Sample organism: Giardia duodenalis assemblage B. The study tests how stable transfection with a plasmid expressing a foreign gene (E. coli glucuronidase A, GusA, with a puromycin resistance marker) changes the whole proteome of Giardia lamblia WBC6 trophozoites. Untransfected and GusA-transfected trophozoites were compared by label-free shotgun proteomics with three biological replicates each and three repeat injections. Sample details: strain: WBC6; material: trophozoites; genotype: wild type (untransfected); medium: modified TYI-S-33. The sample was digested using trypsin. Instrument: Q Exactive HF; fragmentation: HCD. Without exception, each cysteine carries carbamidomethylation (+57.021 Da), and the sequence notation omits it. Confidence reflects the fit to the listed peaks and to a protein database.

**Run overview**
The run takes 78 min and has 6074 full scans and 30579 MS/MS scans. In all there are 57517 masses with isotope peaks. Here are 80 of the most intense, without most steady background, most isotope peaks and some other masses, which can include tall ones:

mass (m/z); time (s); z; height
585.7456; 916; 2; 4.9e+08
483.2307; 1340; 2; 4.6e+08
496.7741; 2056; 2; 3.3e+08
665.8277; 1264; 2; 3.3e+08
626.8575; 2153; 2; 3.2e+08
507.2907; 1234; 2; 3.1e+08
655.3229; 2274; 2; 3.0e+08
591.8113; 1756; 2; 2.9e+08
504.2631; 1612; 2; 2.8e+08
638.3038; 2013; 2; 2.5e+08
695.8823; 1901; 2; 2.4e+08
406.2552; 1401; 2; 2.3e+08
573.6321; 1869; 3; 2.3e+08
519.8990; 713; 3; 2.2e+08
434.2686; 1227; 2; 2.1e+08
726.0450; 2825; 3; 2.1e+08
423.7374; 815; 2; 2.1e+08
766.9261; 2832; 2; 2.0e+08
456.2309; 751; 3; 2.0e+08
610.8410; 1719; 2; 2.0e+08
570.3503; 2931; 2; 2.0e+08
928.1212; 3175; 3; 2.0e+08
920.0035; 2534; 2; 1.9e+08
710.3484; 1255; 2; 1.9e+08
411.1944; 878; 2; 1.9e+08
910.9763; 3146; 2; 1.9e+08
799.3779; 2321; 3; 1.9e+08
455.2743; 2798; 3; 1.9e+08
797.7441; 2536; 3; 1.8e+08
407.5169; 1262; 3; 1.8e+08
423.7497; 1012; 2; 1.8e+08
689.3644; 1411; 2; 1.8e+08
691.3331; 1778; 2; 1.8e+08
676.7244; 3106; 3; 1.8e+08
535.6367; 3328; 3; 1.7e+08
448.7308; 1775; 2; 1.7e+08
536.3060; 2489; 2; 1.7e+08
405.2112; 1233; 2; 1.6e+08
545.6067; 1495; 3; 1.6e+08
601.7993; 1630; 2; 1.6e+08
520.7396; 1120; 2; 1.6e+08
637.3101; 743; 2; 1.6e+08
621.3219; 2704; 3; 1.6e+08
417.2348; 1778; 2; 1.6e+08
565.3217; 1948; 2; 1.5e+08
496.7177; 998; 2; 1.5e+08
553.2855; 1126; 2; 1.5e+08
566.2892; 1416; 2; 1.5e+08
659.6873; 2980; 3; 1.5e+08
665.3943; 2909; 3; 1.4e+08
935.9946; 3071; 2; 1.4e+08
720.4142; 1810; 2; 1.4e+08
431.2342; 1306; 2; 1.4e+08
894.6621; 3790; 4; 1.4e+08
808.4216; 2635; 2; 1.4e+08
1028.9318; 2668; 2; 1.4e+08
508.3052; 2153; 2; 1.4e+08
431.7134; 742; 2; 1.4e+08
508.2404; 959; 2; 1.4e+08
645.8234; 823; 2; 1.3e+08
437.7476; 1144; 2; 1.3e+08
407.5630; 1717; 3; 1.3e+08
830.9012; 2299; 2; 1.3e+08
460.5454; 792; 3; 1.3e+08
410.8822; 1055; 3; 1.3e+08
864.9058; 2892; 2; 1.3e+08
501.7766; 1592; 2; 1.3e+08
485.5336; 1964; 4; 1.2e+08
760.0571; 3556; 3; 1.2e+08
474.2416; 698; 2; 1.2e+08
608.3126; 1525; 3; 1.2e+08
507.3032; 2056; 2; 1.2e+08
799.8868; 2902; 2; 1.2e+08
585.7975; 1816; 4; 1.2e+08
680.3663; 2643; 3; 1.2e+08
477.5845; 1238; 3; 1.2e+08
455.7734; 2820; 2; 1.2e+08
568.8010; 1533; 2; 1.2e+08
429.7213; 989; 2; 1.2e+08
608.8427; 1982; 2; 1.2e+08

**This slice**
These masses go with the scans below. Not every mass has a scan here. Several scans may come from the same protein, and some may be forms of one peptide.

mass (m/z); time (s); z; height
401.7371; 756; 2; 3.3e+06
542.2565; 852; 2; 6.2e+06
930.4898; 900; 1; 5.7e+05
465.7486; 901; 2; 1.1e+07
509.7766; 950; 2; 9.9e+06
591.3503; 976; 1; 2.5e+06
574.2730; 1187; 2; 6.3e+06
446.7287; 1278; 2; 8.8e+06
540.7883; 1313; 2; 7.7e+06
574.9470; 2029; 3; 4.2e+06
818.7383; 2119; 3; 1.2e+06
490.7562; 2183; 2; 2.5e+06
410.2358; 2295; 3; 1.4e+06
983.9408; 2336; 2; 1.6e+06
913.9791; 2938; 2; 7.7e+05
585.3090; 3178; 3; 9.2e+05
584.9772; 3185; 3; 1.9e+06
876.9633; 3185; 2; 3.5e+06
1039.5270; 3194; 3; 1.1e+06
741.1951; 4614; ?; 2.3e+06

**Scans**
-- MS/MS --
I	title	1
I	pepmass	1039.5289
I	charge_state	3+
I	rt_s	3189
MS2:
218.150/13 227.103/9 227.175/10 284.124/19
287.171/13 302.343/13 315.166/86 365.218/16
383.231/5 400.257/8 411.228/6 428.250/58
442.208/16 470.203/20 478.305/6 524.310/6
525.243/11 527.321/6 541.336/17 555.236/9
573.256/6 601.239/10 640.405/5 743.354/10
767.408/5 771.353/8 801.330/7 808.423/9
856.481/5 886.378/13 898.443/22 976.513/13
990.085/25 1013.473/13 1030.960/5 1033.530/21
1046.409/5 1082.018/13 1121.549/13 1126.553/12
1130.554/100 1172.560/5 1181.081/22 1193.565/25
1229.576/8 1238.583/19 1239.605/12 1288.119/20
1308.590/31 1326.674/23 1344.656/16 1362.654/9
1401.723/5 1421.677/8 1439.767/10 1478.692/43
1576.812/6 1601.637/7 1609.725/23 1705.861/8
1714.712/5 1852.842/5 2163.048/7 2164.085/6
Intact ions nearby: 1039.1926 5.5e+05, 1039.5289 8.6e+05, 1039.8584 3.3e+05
Best match: SNIIIVDTPPGTSDEHLSIIDMYQSTIR with an M+1 precursor (prob. 99%)
Ions assigned: 1130.55 y20²⁺, 315.17 b3, 428.25 b4, 1326.67 y11, 898.44 y7, 1181.08 y21²⁺, 1033.53 p-NH3³⁺, 1288.12 y23²⁺, 1238.58 y22²⁺, 541.34 b5, 1344.66 y24²⁺, 1013.47 y8, 1121.55 y20-H2O²⁺, 1082.02 y19²⁺, 287.17 a3, 1126.55 y9, 1439.77 y12, 227.18 int II, 1229.58 y22-H2O²⁺, 400.26 a4, 1705.86 y14, 2163.05 y19, 1576.81 y13, 411.23 b4-NH3, 524.31 b5-NH3, 640.41 b6, 856.48 b8, 767.41 y6, 1172.56 y21-NH3²⁺

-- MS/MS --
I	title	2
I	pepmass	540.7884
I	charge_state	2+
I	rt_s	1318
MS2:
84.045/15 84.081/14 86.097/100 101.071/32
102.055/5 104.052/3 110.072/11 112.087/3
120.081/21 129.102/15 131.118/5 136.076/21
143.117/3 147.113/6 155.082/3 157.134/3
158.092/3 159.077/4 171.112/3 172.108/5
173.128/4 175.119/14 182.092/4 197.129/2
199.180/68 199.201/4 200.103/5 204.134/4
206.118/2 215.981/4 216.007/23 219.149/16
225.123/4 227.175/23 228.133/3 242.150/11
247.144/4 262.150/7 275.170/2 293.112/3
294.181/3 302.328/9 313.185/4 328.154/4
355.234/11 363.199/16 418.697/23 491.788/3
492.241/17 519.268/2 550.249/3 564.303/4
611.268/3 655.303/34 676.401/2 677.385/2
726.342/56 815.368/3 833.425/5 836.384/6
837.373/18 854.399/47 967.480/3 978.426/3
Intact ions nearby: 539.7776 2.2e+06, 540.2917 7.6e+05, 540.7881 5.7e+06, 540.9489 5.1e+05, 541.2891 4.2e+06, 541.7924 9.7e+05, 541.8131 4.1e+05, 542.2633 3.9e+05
Best match: LLQAYETSR (prob. 99%)
Ions assigned: 86.10 L/I immonium, 199.18 a2, 726.34 y6, 854.40 y7, 655.30 y5, 101.07 Q immonium, 418.70 y7-H2O²⁺, 227.18 b2, 136.08 Y immonium, 837.37 y7-NH3, 492.24 y4, 363.20 y3, 84.05 E-H2O immonium, 175.12 y1, 242.15 int LQ, 355.23 b3, 262.15 y2, 836.38 y7-H2O, 102.06 E immonium, 200.10 int QA, 172.11 int QA-CO, 328.15 y5²⁺, 313.19 int LQA, 158.09 y1-NH3, 112.09 R-NH3 immonium, 967.48 y8, 293.11 int YE

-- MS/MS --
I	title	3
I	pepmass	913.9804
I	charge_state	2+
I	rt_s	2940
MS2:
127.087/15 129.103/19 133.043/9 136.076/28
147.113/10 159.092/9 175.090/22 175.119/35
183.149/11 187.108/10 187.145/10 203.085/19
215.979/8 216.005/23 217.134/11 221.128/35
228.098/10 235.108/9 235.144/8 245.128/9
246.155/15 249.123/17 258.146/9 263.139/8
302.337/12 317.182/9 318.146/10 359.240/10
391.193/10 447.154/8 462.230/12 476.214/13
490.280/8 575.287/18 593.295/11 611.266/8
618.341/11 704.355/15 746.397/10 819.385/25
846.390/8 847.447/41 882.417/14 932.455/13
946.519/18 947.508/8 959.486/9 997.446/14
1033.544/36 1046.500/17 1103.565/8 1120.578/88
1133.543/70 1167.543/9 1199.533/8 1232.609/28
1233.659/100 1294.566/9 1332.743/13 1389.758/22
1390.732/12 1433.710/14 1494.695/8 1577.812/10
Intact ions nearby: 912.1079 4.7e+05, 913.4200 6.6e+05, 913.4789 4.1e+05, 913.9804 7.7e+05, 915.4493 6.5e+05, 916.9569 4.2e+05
Best match: TFSTGVLSSVTQQMIAR with an M+1 precursor (prob. 99%)
Ions assigned: 1233.66 y11, 1120.58 y10, 847.45 y7, 1033.54 y9, 175.12 y1, 221.13 a2, 1389.76 y13, 946.52 y8, 575.29 b6-H2O, 249.12 b2, 246.16 y2, 476.21 b5-H2O, 1332.74 y12, 618.34 y5, 593.30 b6, 746.40 y6, 1577.81 y15, 318.15 b3-H2O, 187.11 int SV, 359.24 y3, 258.15 int TGV, 235.11 int FS, 1103.57 y10-NH3, 490.28 y4

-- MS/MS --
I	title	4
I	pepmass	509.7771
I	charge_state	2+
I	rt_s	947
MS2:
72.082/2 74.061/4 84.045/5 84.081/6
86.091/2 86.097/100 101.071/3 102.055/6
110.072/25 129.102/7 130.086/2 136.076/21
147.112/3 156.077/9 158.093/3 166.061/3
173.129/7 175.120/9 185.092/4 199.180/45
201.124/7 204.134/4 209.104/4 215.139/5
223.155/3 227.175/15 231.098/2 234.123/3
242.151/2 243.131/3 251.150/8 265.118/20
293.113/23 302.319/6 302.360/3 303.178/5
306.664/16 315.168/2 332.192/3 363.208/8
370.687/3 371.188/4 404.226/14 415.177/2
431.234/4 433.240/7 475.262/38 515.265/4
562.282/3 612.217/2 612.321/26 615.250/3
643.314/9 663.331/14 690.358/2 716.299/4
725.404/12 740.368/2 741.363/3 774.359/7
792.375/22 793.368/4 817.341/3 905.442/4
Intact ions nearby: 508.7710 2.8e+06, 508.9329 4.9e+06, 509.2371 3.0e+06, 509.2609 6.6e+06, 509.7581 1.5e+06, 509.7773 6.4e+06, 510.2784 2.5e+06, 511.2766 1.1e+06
Best match: LLETETQGK (prob. 90%)
Ions assigned: 86.10 L/I immonium, 199.18 a2, 792.38 y7, 227.18 b2, 663.33 y6, 774.36 y7-H2O, 129.10 y1-H2O, 433.24 y4, 84.08 K-NH3 immonium, 102.06 E immonium, 84.05 E-H2O immonium, 74.06 T immonium, 204.13 y2, 332.19 y3, 562.28 y5, 147.11 y1, 101.07 Q immonium, 130.09 y1-NH3, 315.17 y3-NH3
Likely co-fragmented peptide: YELHATGAR (2+, m/z 509.26): 175.12 y1, 293.11 b2, 303.18 y3, 404.23 y4, 475.26 y5, 612.32 y6, 725.40 y7

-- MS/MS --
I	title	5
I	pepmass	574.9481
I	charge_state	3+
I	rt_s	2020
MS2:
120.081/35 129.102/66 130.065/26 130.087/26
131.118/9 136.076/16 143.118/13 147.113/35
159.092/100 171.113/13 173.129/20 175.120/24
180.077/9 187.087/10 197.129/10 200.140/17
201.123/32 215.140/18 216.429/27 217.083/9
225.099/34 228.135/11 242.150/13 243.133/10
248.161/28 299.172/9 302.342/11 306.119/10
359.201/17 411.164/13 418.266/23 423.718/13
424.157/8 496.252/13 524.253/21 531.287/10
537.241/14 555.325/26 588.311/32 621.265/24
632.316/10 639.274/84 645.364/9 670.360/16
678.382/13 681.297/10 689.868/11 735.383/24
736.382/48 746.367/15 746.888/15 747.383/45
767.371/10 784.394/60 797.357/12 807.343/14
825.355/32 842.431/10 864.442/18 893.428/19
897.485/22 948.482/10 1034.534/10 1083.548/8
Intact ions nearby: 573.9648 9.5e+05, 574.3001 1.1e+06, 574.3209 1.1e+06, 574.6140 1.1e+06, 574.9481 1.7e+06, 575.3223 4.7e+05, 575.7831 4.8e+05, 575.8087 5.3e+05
Best match: HSEGIDWLNDHGITK with an M+1 precursor (prob. 99%)
Ions assigned: 159.09 W immonium, 639.27 b6, 129.10 y1-H2O, 784.39 y7, 147.11 y1, 225.10 b2, 825.36 b7, 201.12 y4-NH3²⁺, 248.16 y2, 130.09 y1-NH3, 555.33 y5, 621.27 b6-H2O, 418.27 y4, 897.49 y8, 524.25 b5, 215.14 int IT, 200.14 int LN-CO, 670.36 y6, 807.34 b7-H2O, 411.16 b4, 171.11 int GI, 143.12 int GI-CO, 496.25 a5, 797.36 a7, 228.14 int LN, 681.30 b12²⁺, 767.37 y7-NH3, 197.13 int IT-H2O, 217.08 int SE, 424.16 int NDHG, 1083.55 y9

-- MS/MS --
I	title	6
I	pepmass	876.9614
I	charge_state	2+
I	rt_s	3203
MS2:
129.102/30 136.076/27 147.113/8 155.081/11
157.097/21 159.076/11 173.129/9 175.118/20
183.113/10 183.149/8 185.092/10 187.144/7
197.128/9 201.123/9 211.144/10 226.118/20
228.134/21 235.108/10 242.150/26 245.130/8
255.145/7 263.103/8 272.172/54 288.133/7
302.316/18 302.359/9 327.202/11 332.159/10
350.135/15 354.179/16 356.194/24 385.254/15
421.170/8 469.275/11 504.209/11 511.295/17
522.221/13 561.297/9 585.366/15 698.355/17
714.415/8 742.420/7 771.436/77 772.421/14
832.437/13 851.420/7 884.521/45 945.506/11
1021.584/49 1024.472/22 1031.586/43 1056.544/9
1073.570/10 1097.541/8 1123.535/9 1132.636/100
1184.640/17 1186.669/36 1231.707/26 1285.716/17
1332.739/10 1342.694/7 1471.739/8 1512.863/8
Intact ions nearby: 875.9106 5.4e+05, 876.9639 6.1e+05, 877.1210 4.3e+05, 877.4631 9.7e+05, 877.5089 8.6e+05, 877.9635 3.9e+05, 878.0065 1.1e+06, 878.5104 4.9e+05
Best match: ASFDTVTFLGETVIPR (prob. 99%)
Ions assigned: 1132.64 y10, 771.44 y7, 272.17 y2, 884.52 y8, 1031.59 y9, 1231.71 y11, 175.12 y1, 585.37 y5, 385.25 y3, 350.14 int SFD, 832.44 y15-H2O²⁺, 522.22 b5, 159.08 b2, 504.21 b5-H2O, 211.14 int IP, 235.11 int SF, 183.11 int TV-H2O, 1332.74 y12, 201.12 int TV, 173.13 int TV-CO, 421.17 b4, 183.15 int IP-CO, 714.42 y6, 263.10 int FD, 255.15 y2-NH3, 288.13 b3-H2O
Likely co-fragmented peptide: LQNLVIQLTEENLVK (2+, m/z 877.50): 147.11 y1, 242.15 b2, 356.19 b3, 469.28 b4, 1186.67 y10, 1512.86 y13

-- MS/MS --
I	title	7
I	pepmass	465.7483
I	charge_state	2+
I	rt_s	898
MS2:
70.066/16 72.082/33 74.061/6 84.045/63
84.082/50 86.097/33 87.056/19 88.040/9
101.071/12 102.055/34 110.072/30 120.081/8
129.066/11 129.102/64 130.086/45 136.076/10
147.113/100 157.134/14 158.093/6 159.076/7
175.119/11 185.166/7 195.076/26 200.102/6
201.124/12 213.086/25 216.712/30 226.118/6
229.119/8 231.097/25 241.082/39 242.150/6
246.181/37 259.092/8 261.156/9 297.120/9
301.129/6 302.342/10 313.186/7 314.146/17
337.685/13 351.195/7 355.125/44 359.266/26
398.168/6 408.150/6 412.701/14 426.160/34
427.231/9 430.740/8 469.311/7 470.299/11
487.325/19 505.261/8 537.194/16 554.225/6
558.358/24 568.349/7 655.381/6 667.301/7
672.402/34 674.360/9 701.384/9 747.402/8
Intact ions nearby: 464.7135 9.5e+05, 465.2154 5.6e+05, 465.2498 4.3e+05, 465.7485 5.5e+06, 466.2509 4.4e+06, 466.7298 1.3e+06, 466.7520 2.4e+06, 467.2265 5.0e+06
Best match: EENAQLVK (prob. 99%)
Ions assigned: 147.11 y1, 129.10 y1-H2O, 84.05 E-H2O immonium, 84.08 K-NH3 immonium, 130.09 y1-NH3, 355.13 b3-H2O, 241.08 b2-H2O, 246.18 y2, 672.40 y6, 102.06 a1, 426.16 b4-H2O, 72.08 V immonium, 86.10 L/I immonium, 359.27 y3, 231.10 a2, 558.36 y5, 87.06 N immonium, 487.33 y4, 314.15 int NAQ, 101.07 Q immonium, 470.30 y4-NH3, 427.23 int NAQL, 259.09 b2, 313.19 int AQL, 667.30 b6-H2O, 469.31 y4-H2O, 655.38 y6-NH3, 200.10 int AQ, 554.23 b5-H2O, 242.15 int QL

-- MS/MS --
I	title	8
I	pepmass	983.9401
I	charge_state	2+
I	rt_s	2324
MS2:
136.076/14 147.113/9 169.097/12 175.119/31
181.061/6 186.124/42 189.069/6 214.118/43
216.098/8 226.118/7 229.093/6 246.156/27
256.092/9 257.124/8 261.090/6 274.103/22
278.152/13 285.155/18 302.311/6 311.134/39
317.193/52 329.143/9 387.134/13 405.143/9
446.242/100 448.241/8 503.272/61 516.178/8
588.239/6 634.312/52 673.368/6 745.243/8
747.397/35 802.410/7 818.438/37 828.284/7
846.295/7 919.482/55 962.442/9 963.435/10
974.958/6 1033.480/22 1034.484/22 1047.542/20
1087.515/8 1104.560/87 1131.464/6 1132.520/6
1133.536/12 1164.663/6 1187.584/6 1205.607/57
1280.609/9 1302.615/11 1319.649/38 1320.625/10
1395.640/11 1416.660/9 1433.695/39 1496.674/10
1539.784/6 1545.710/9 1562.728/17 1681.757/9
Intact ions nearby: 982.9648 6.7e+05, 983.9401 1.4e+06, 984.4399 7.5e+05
Best match: ESGMENNTGQTALMWAAR (prob. 99%)
Ions assigned: 1104.56 y10, 503.27 y4, 1205.61 y11, 919.48 y8, 634.31 y5, 317.19 y3, 1433.70 y13, 1319.65 y12, 818.44 y7, 747.40 y6, 175.12 y1, 246.16 y2, 274.10 b3, 1047.54 y9, 1562.73 y14, 387.13 b4-H2O, 1302.62 y12-NH3, 405.14 b4, 1416.66 y13-NH3, 1545.71 y14-NH3, 256.09 b3-H2O, 516.18 b5-H2O, 745.24 b7-NH3, 216.10 int NT, 846.30 b8-NH3, 261.09 int ME, 229.09 int NN, 189.07 int GM
Likely co-fragmented peptide: NVAGQTDFVACENIPAMK (2+, m/z 982.96): 147.11 y1, 214.12 b2, 278.15 y2, 285.16 b3, 446.24 y4, 673.37 y6, 802.41 y7, 962.44 y8, 1033.48 y9

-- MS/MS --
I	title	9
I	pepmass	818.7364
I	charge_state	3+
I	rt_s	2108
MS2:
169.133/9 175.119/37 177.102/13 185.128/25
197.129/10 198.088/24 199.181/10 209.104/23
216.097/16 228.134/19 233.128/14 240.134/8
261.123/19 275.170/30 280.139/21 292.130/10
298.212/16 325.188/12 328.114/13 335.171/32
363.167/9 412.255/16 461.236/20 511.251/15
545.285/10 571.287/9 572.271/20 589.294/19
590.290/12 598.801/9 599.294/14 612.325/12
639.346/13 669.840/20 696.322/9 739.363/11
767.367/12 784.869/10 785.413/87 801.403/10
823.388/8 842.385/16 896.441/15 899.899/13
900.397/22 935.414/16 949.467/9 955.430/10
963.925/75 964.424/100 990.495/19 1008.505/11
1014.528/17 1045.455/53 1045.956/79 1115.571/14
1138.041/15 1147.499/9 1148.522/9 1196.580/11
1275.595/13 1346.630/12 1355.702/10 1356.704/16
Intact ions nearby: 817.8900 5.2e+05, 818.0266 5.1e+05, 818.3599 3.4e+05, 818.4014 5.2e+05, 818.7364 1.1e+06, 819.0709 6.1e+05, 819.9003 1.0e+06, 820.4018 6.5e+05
Best match: ALINPDDPATVACTTQPVQGEKQ with an M+1 precursor (prob. 99%)
Ions assigned: 785.41 y7, 275.17 y2, 185.13 b2, 572.27 y5-NH3, 461.24 y4, 589.29 y5, 990.50 b10-H2O, 1014.53 y9, 412.26 b4, 298.21 b3, 511.25 int PVQGE, 896.44 y8-NH3, 1115.57 y10, 639.35 int PVQGEK, 1275.60 y11, 328.11 int PDD, 1346.63 y12, 325.19 int INP, 1008.51 b10, 739.36 b7, 571.29 y5-H2O

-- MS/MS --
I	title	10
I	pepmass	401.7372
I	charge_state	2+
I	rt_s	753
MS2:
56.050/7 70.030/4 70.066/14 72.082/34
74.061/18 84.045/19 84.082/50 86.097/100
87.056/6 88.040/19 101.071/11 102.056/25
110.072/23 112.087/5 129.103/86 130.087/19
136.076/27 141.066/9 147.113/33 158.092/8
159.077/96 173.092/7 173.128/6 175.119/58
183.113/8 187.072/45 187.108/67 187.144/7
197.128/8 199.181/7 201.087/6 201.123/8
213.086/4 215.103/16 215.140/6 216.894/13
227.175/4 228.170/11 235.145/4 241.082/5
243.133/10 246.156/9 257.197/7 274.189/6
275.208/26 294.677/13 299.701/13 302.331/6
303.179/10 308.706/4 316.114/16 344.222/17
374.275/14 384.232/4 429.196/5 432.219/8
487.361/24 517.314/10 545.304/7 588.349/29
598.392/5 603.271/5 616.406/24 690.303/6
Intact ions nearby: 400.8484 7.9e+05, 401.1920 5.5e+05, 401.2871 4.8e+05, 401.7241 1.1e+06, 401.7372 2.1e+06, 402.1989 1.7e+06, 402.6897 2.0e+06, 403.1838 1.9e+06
Best match: DAELVKK (prob. 99%)
Ions assigned: 86.10 L/I immonium, 159.08 a2, 129.10 y1-H2O, 84.08 K-NH3 immonium, 187.07 b2, 72.08 V immonium, 147.11 y1, 275.21 y2, 102.06 E immonium, 487.36 y4, 616.41 y5, 88.04 a1, 84.05 E-H2O immonium, 130.09 y1-NH3, 344.22 y6²⁺, 316.11 b3, 374.28 y3, 299.70 y5-H2O²⁺, 228.17 int VK, 243.13 int EL, 257.20 y2-H2O, 173.09 int AE-CO, 201.09 int AE, 215.14 int EL-CO, 598.39 y5-H2O, 429.20 b4, 308.71 y5²⁺

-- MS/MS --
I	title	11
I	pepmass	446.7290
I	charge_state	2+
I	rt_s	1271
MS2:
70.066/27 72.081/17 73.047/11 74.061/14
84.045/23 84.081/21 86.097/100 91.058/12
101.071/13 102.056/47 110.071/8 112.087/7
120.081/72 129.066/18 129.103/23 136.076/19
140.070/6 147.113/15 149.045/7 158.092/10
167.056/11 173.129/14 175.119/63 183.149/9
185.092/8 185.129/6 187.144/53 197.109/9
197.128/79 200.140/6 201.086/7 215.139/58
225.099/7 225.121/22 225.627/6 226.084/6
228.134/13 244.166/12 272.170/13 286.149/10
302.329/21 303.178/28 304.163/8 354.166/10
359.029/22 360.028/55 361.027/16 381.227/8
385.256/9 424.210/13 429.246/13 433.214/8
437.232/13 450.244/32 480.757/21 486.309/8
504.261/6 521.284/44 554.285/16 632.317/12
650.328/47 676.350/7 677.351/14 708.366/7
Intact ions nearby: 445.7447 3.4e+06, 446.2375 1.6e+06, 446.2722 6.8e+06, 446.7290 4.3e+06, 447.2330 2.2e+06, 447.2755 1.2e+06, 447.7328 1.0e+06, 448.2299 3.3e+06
Best match: EIEAFQR (prob. 99%)
Ions assigned: 86.10 L/I immonium, 120.08 F immonium, 175.12 y1, 215.14 a2, 650.33 y5, 102.06 a1, 521.28 y4, 450.24 y3, 303.18 y2, 84.05 E-H2O immonium, 225.12 b2-H2O, 101.07 Q immonium, 632.32 y5-H2O, 354.17 b3-H2O, 286.15 y2-NH3, 158.09 y1-NH3, 112.09 R-NH3 immonium, 201.09 int EA, 504.26 y4-NH3

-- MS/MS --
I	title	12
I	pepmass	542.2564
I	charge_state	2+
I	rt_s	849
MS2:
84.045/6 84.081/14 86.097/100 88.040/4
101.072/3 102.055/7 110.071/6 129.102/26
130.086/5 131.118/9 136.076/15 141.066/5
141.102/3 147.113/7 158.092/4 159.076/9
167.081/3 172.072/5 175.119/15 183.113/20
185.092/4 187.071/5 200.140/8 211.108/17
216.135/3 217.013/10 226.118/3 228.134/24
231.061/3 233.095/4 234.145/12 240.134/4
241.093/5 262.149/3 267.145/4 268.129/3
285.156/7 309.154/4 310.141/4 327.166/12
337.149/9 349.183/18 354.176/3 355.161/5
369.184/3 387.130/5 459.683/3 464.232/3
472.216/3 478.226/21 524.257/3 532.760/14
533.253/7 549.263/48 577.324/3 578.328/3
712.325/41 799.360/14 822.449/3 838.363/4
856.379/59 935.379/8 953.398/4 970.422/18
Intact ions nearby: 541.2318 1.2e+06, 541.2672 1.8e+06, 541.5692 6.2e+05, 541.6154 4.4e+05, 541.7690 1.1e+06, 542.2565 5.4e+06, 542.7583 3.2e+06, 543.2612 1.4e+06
Best match: LNGSYAESSR (prob. 99%)
Ions assigned: 86.10 L/I immonium, 856.38 y8, 549.26 y5, 712.33 y6, 228.13 b2, 478.23 y4, 970.42 y9, 349.18 y3, 211.11 b2-NH3, 175.12 y1, 136.08 Y immonium, 799.36 y7, 200.14 a2, 102.06 E immonium, 533.25 p-H2O²⁺, 285.16 b3, 84.05 E-H2O immonium, 172.07 int NG, 355.16 b4-NH3, 267.15 b3-H2O, 838.36 y8-H2O, 953.40 y9-NH3, 158.09 y1-NH3, 354.18 b4-H2O, 268.13 b3-NH3, 262.15 y2

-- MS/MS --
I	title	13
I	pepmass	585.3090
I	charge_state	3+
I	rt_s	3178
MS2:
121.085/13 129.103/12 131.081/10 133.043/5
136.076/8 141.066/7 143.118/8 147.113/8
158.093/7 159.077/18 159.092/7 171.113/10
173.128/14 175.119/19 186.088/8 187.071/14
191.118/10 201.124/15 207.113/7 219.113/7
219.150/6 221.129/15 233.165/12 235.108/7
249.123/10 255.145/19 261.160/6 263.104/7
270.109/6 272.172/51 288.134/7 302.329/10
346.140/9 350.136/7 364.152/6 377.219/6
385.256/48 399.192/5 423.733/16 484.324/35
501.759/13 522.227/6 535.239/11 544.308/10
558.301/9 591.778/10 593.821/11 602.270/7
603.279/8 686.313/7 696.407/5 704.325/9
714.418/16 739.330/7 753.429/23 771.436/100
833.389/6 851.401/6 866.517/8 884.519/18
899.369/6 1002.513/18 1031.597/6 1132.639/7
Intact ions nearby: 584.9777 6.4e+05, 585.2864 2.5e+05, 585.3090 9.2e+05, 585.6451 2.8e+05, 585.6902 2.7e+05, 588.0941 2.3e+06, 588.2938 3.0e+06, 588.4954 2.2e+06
Best match: ASFDTVTFLGETVIPR with an M+1 precursor (prob. 99%)
Ions assigned: 771.44 y7, 272.17 y2, 385.26 y3, 484.32 y4, 753.43 y7-H2O, 175.12 y1, 255.15 y2-NH3, 159.08 b2, 884.52 y8, 714.42 y6, 201.12 int TV, 221.13 int TF-CO, 173.13 int TV-CO, 187.07 int GE, 233.17 int FL-CO, 131.08 a2, 249.12 int TF, 171.11 int LG, 704.33 b7-H2O, 346.14 int FDT-H2O, 866.52 y8-H2O, 143.12 int LG-CO, 603.28 b6-H2O, 350.14 int SFD, 1132.64 y10, 207.11 int SF-CO, 235.11 int SF, 141.07 b2-H2O, 263.10 int FD, 288.13 b3-H2O, 158.09 y1-NH3, 364.15 int FDT, 851.40 b8-H2O, 377.22 y7-H2O²⁺, 522.23 b5, 261.16 int FL, 1031.60 y9, 696.41 y6-H2O

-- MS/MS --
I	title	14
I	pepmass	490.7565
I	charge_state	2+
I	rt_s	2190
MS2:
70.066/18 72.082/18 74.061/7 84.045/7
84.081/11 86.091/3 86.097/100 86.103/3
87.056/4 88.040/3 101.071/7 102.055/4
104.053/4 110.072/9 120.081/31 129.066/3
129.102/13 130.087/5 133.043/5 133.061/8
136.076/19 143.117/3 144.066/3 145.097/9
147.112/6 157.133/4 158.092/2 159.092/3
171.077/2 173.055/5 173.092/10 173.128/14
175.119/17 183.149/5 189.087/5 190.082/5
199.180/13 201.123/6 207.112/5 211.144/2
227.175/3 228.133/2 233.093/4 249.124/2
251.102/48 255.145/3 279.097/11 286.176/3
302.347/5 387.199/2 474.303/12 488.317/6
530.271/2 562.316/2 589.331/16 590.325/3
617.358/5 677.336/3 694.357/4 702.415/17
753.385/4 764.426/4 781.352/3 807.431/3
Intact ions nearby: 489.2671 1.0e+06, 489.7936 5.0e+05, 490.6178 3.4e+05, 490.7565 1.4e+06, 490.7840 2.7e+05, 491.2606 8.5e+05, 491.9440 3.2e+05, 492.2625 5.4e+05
Best match: DYLDSIVR (prob. 98%)
Ions assigned: 86.10 L/I immonium, 251.10 a2, 136.08 Y immonium, 72.08 V immonium, 175.12 y1, 702.42 y6, 589.33 y5, 173.13 int SI-CO, 474.30 y4, 279.10 b2, 201.12 int SI, 88.04 a1, 158.09 y1-NH3

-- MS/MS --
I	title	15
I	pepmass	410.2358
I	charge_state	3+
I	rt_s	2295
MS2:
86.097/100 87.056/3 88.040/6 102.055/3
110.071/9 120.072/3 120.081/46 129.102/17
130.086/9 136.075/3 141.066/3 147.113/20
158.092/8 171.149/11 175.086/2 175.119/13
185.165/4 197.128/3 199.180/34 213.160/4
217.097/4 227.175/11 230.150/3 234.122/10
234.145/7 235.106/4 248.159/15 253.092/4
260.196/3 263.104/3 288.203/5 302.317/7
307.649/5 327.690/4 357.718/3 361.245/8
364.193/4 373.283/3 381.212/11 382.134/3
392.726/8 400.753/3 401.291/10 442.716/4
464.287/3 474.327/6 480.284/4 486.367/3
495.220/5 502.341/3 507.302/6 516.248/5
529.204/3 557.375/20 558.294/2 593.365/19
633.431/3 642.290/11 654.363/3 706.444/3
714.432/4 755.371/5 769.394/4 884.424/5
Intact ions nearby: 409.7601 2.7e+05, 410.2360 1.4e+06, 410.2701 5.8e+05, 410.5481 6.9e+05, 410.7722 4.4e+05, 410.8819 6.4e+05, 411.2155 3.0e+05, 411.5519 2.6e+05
Best match: IDHEFLLLTK (prob. 99%)
Ions assigned: 86.10 L/I immonium, 120.08 F immonium, 199.18 int LL-CO, 147.11 y1, 129.10 y1-H2O, 248.16 y2, 227.18 int LL, 642.29 b5, 110.07 H immonium, 130.09 y1-NH3, 361.25 y3, 88.04 D immonium, 474.33 y4, 495.22 b4, 755.37 b6, 253.09 int DH, 382.13 int DHE, 102.06 E immonium, 230.15 y2-H2O, 529.20 int DHEF

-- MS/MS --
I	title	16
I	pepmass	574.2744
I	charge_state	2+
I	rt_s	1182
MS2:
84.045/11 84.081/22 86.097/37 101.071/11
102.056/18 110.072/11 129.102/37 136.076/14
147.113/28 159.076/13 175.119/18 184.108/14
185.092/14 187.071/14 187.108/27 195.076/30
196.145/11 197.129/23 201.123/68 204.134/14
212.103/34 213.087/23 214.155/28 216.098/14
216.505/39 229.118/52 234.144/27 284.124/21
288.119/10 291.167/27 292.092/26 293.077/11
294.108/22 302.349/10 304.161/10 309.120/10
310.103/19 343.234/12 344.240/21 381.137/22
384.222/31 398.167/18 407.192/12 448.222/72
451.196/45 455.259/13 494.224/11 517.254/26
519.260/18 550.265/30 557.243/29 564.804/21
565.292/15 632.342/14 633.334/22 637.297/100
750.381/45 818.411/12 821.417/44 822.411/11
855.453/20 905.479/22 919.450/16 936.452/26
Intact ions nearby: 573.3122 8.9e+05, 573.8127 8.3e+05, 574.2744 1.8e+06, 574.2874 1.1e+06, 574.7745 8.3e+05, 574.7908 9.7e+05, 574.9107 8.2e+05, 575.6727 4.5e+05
Best match: NPDALSVCSGK (prob. 99%)
Ions assigned: 637.30 y6, 451.20 y4, 750.38 y7, 821.42 y8, 129.10 y1-H2O, 86.10 L/I immonium, 212.10 b2, 195.08 b2-NH3, 550.27 y5, 147.11 y1, 187.11 y2-NH3, 291.17 y3, 517.25 y10²⁺, 936.45 y9, 381.14 b4-NH3, 84.08 K-NH3 immonium, 284.12 int PDA, 310.10 b3-NH3, 398.17 b4, 204.13 y2, 184.11 a2, 494.22 b5-NH3, 309.12 b3-H2O
Likely co-fragmented peptide: VETGELAPGM[Oxidation]K (2+, m/z 574.29): 229.12 b2, 448.22 y4, 519.26 y5, 632.34 y6, 818.41 y8, 919.45 y9

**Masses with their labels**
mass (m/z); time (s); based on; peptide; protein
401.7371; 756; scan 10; DAELVKK; Vacuolar ATP synthase subunit G (A0A132NQY8)
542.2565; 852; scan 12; LNGSYAESSR; -
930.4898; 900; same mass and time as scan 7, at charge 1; EENAQLVK; Vacuolar ATP synthase subunit G (A0A132NQY8)
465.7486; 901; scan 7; EENAQLVK; Vacuolar ATP synthase subunit G (A0A132NQY8)
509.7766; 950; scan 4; LLETETQGK; Vacuolar ATP synthase subunit G (A0A132NQY8)
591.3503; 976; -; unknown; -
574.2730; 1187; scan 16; NPDALSVCSGK; -
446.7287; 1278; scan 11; EIEAFQR; Vacuolar ATP synthase subunit G (A0A132NQY8)
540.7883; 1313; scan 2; LLQAYETSR; -
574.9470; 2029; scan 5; HSEGIDWLNDHGITK with an M+1 precursor; -
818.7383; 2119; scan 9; ALINPDDPATVACTTQPVQGEKQ with an M+1 precursor; -
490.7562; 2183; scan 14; DYLDSIVR; -
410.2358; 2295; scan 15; IDHEFLLLTK; -
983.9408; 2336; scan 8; ESGMENNTGQTALMWAAR; -
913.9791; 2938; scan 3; TFSTGVLSSVTQQMIAR with an M+1 precursor; -
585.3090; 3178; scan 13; ASFDTVTFLGETVIPR with an M+1 precursor; -
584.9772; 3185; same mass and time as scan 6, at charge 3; ASFDTVTFLGETVIPR; -
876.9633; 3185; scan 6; ASFDTVTFLGETVIPR; -
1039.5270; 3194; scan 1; SNIIIVDTPPGTSDEHLSIIDMYQSTIR with an M+1 precursor; -
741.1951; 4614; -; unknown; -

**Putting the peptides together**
- Scans 4, 7, 10 and 11: 4 peptides of Vacuolar ATP synthase subunit G (QR46_3603, A0A132NQY8). These scans cover residues 4-19, 27-34 and 43-49 of its 106 residues.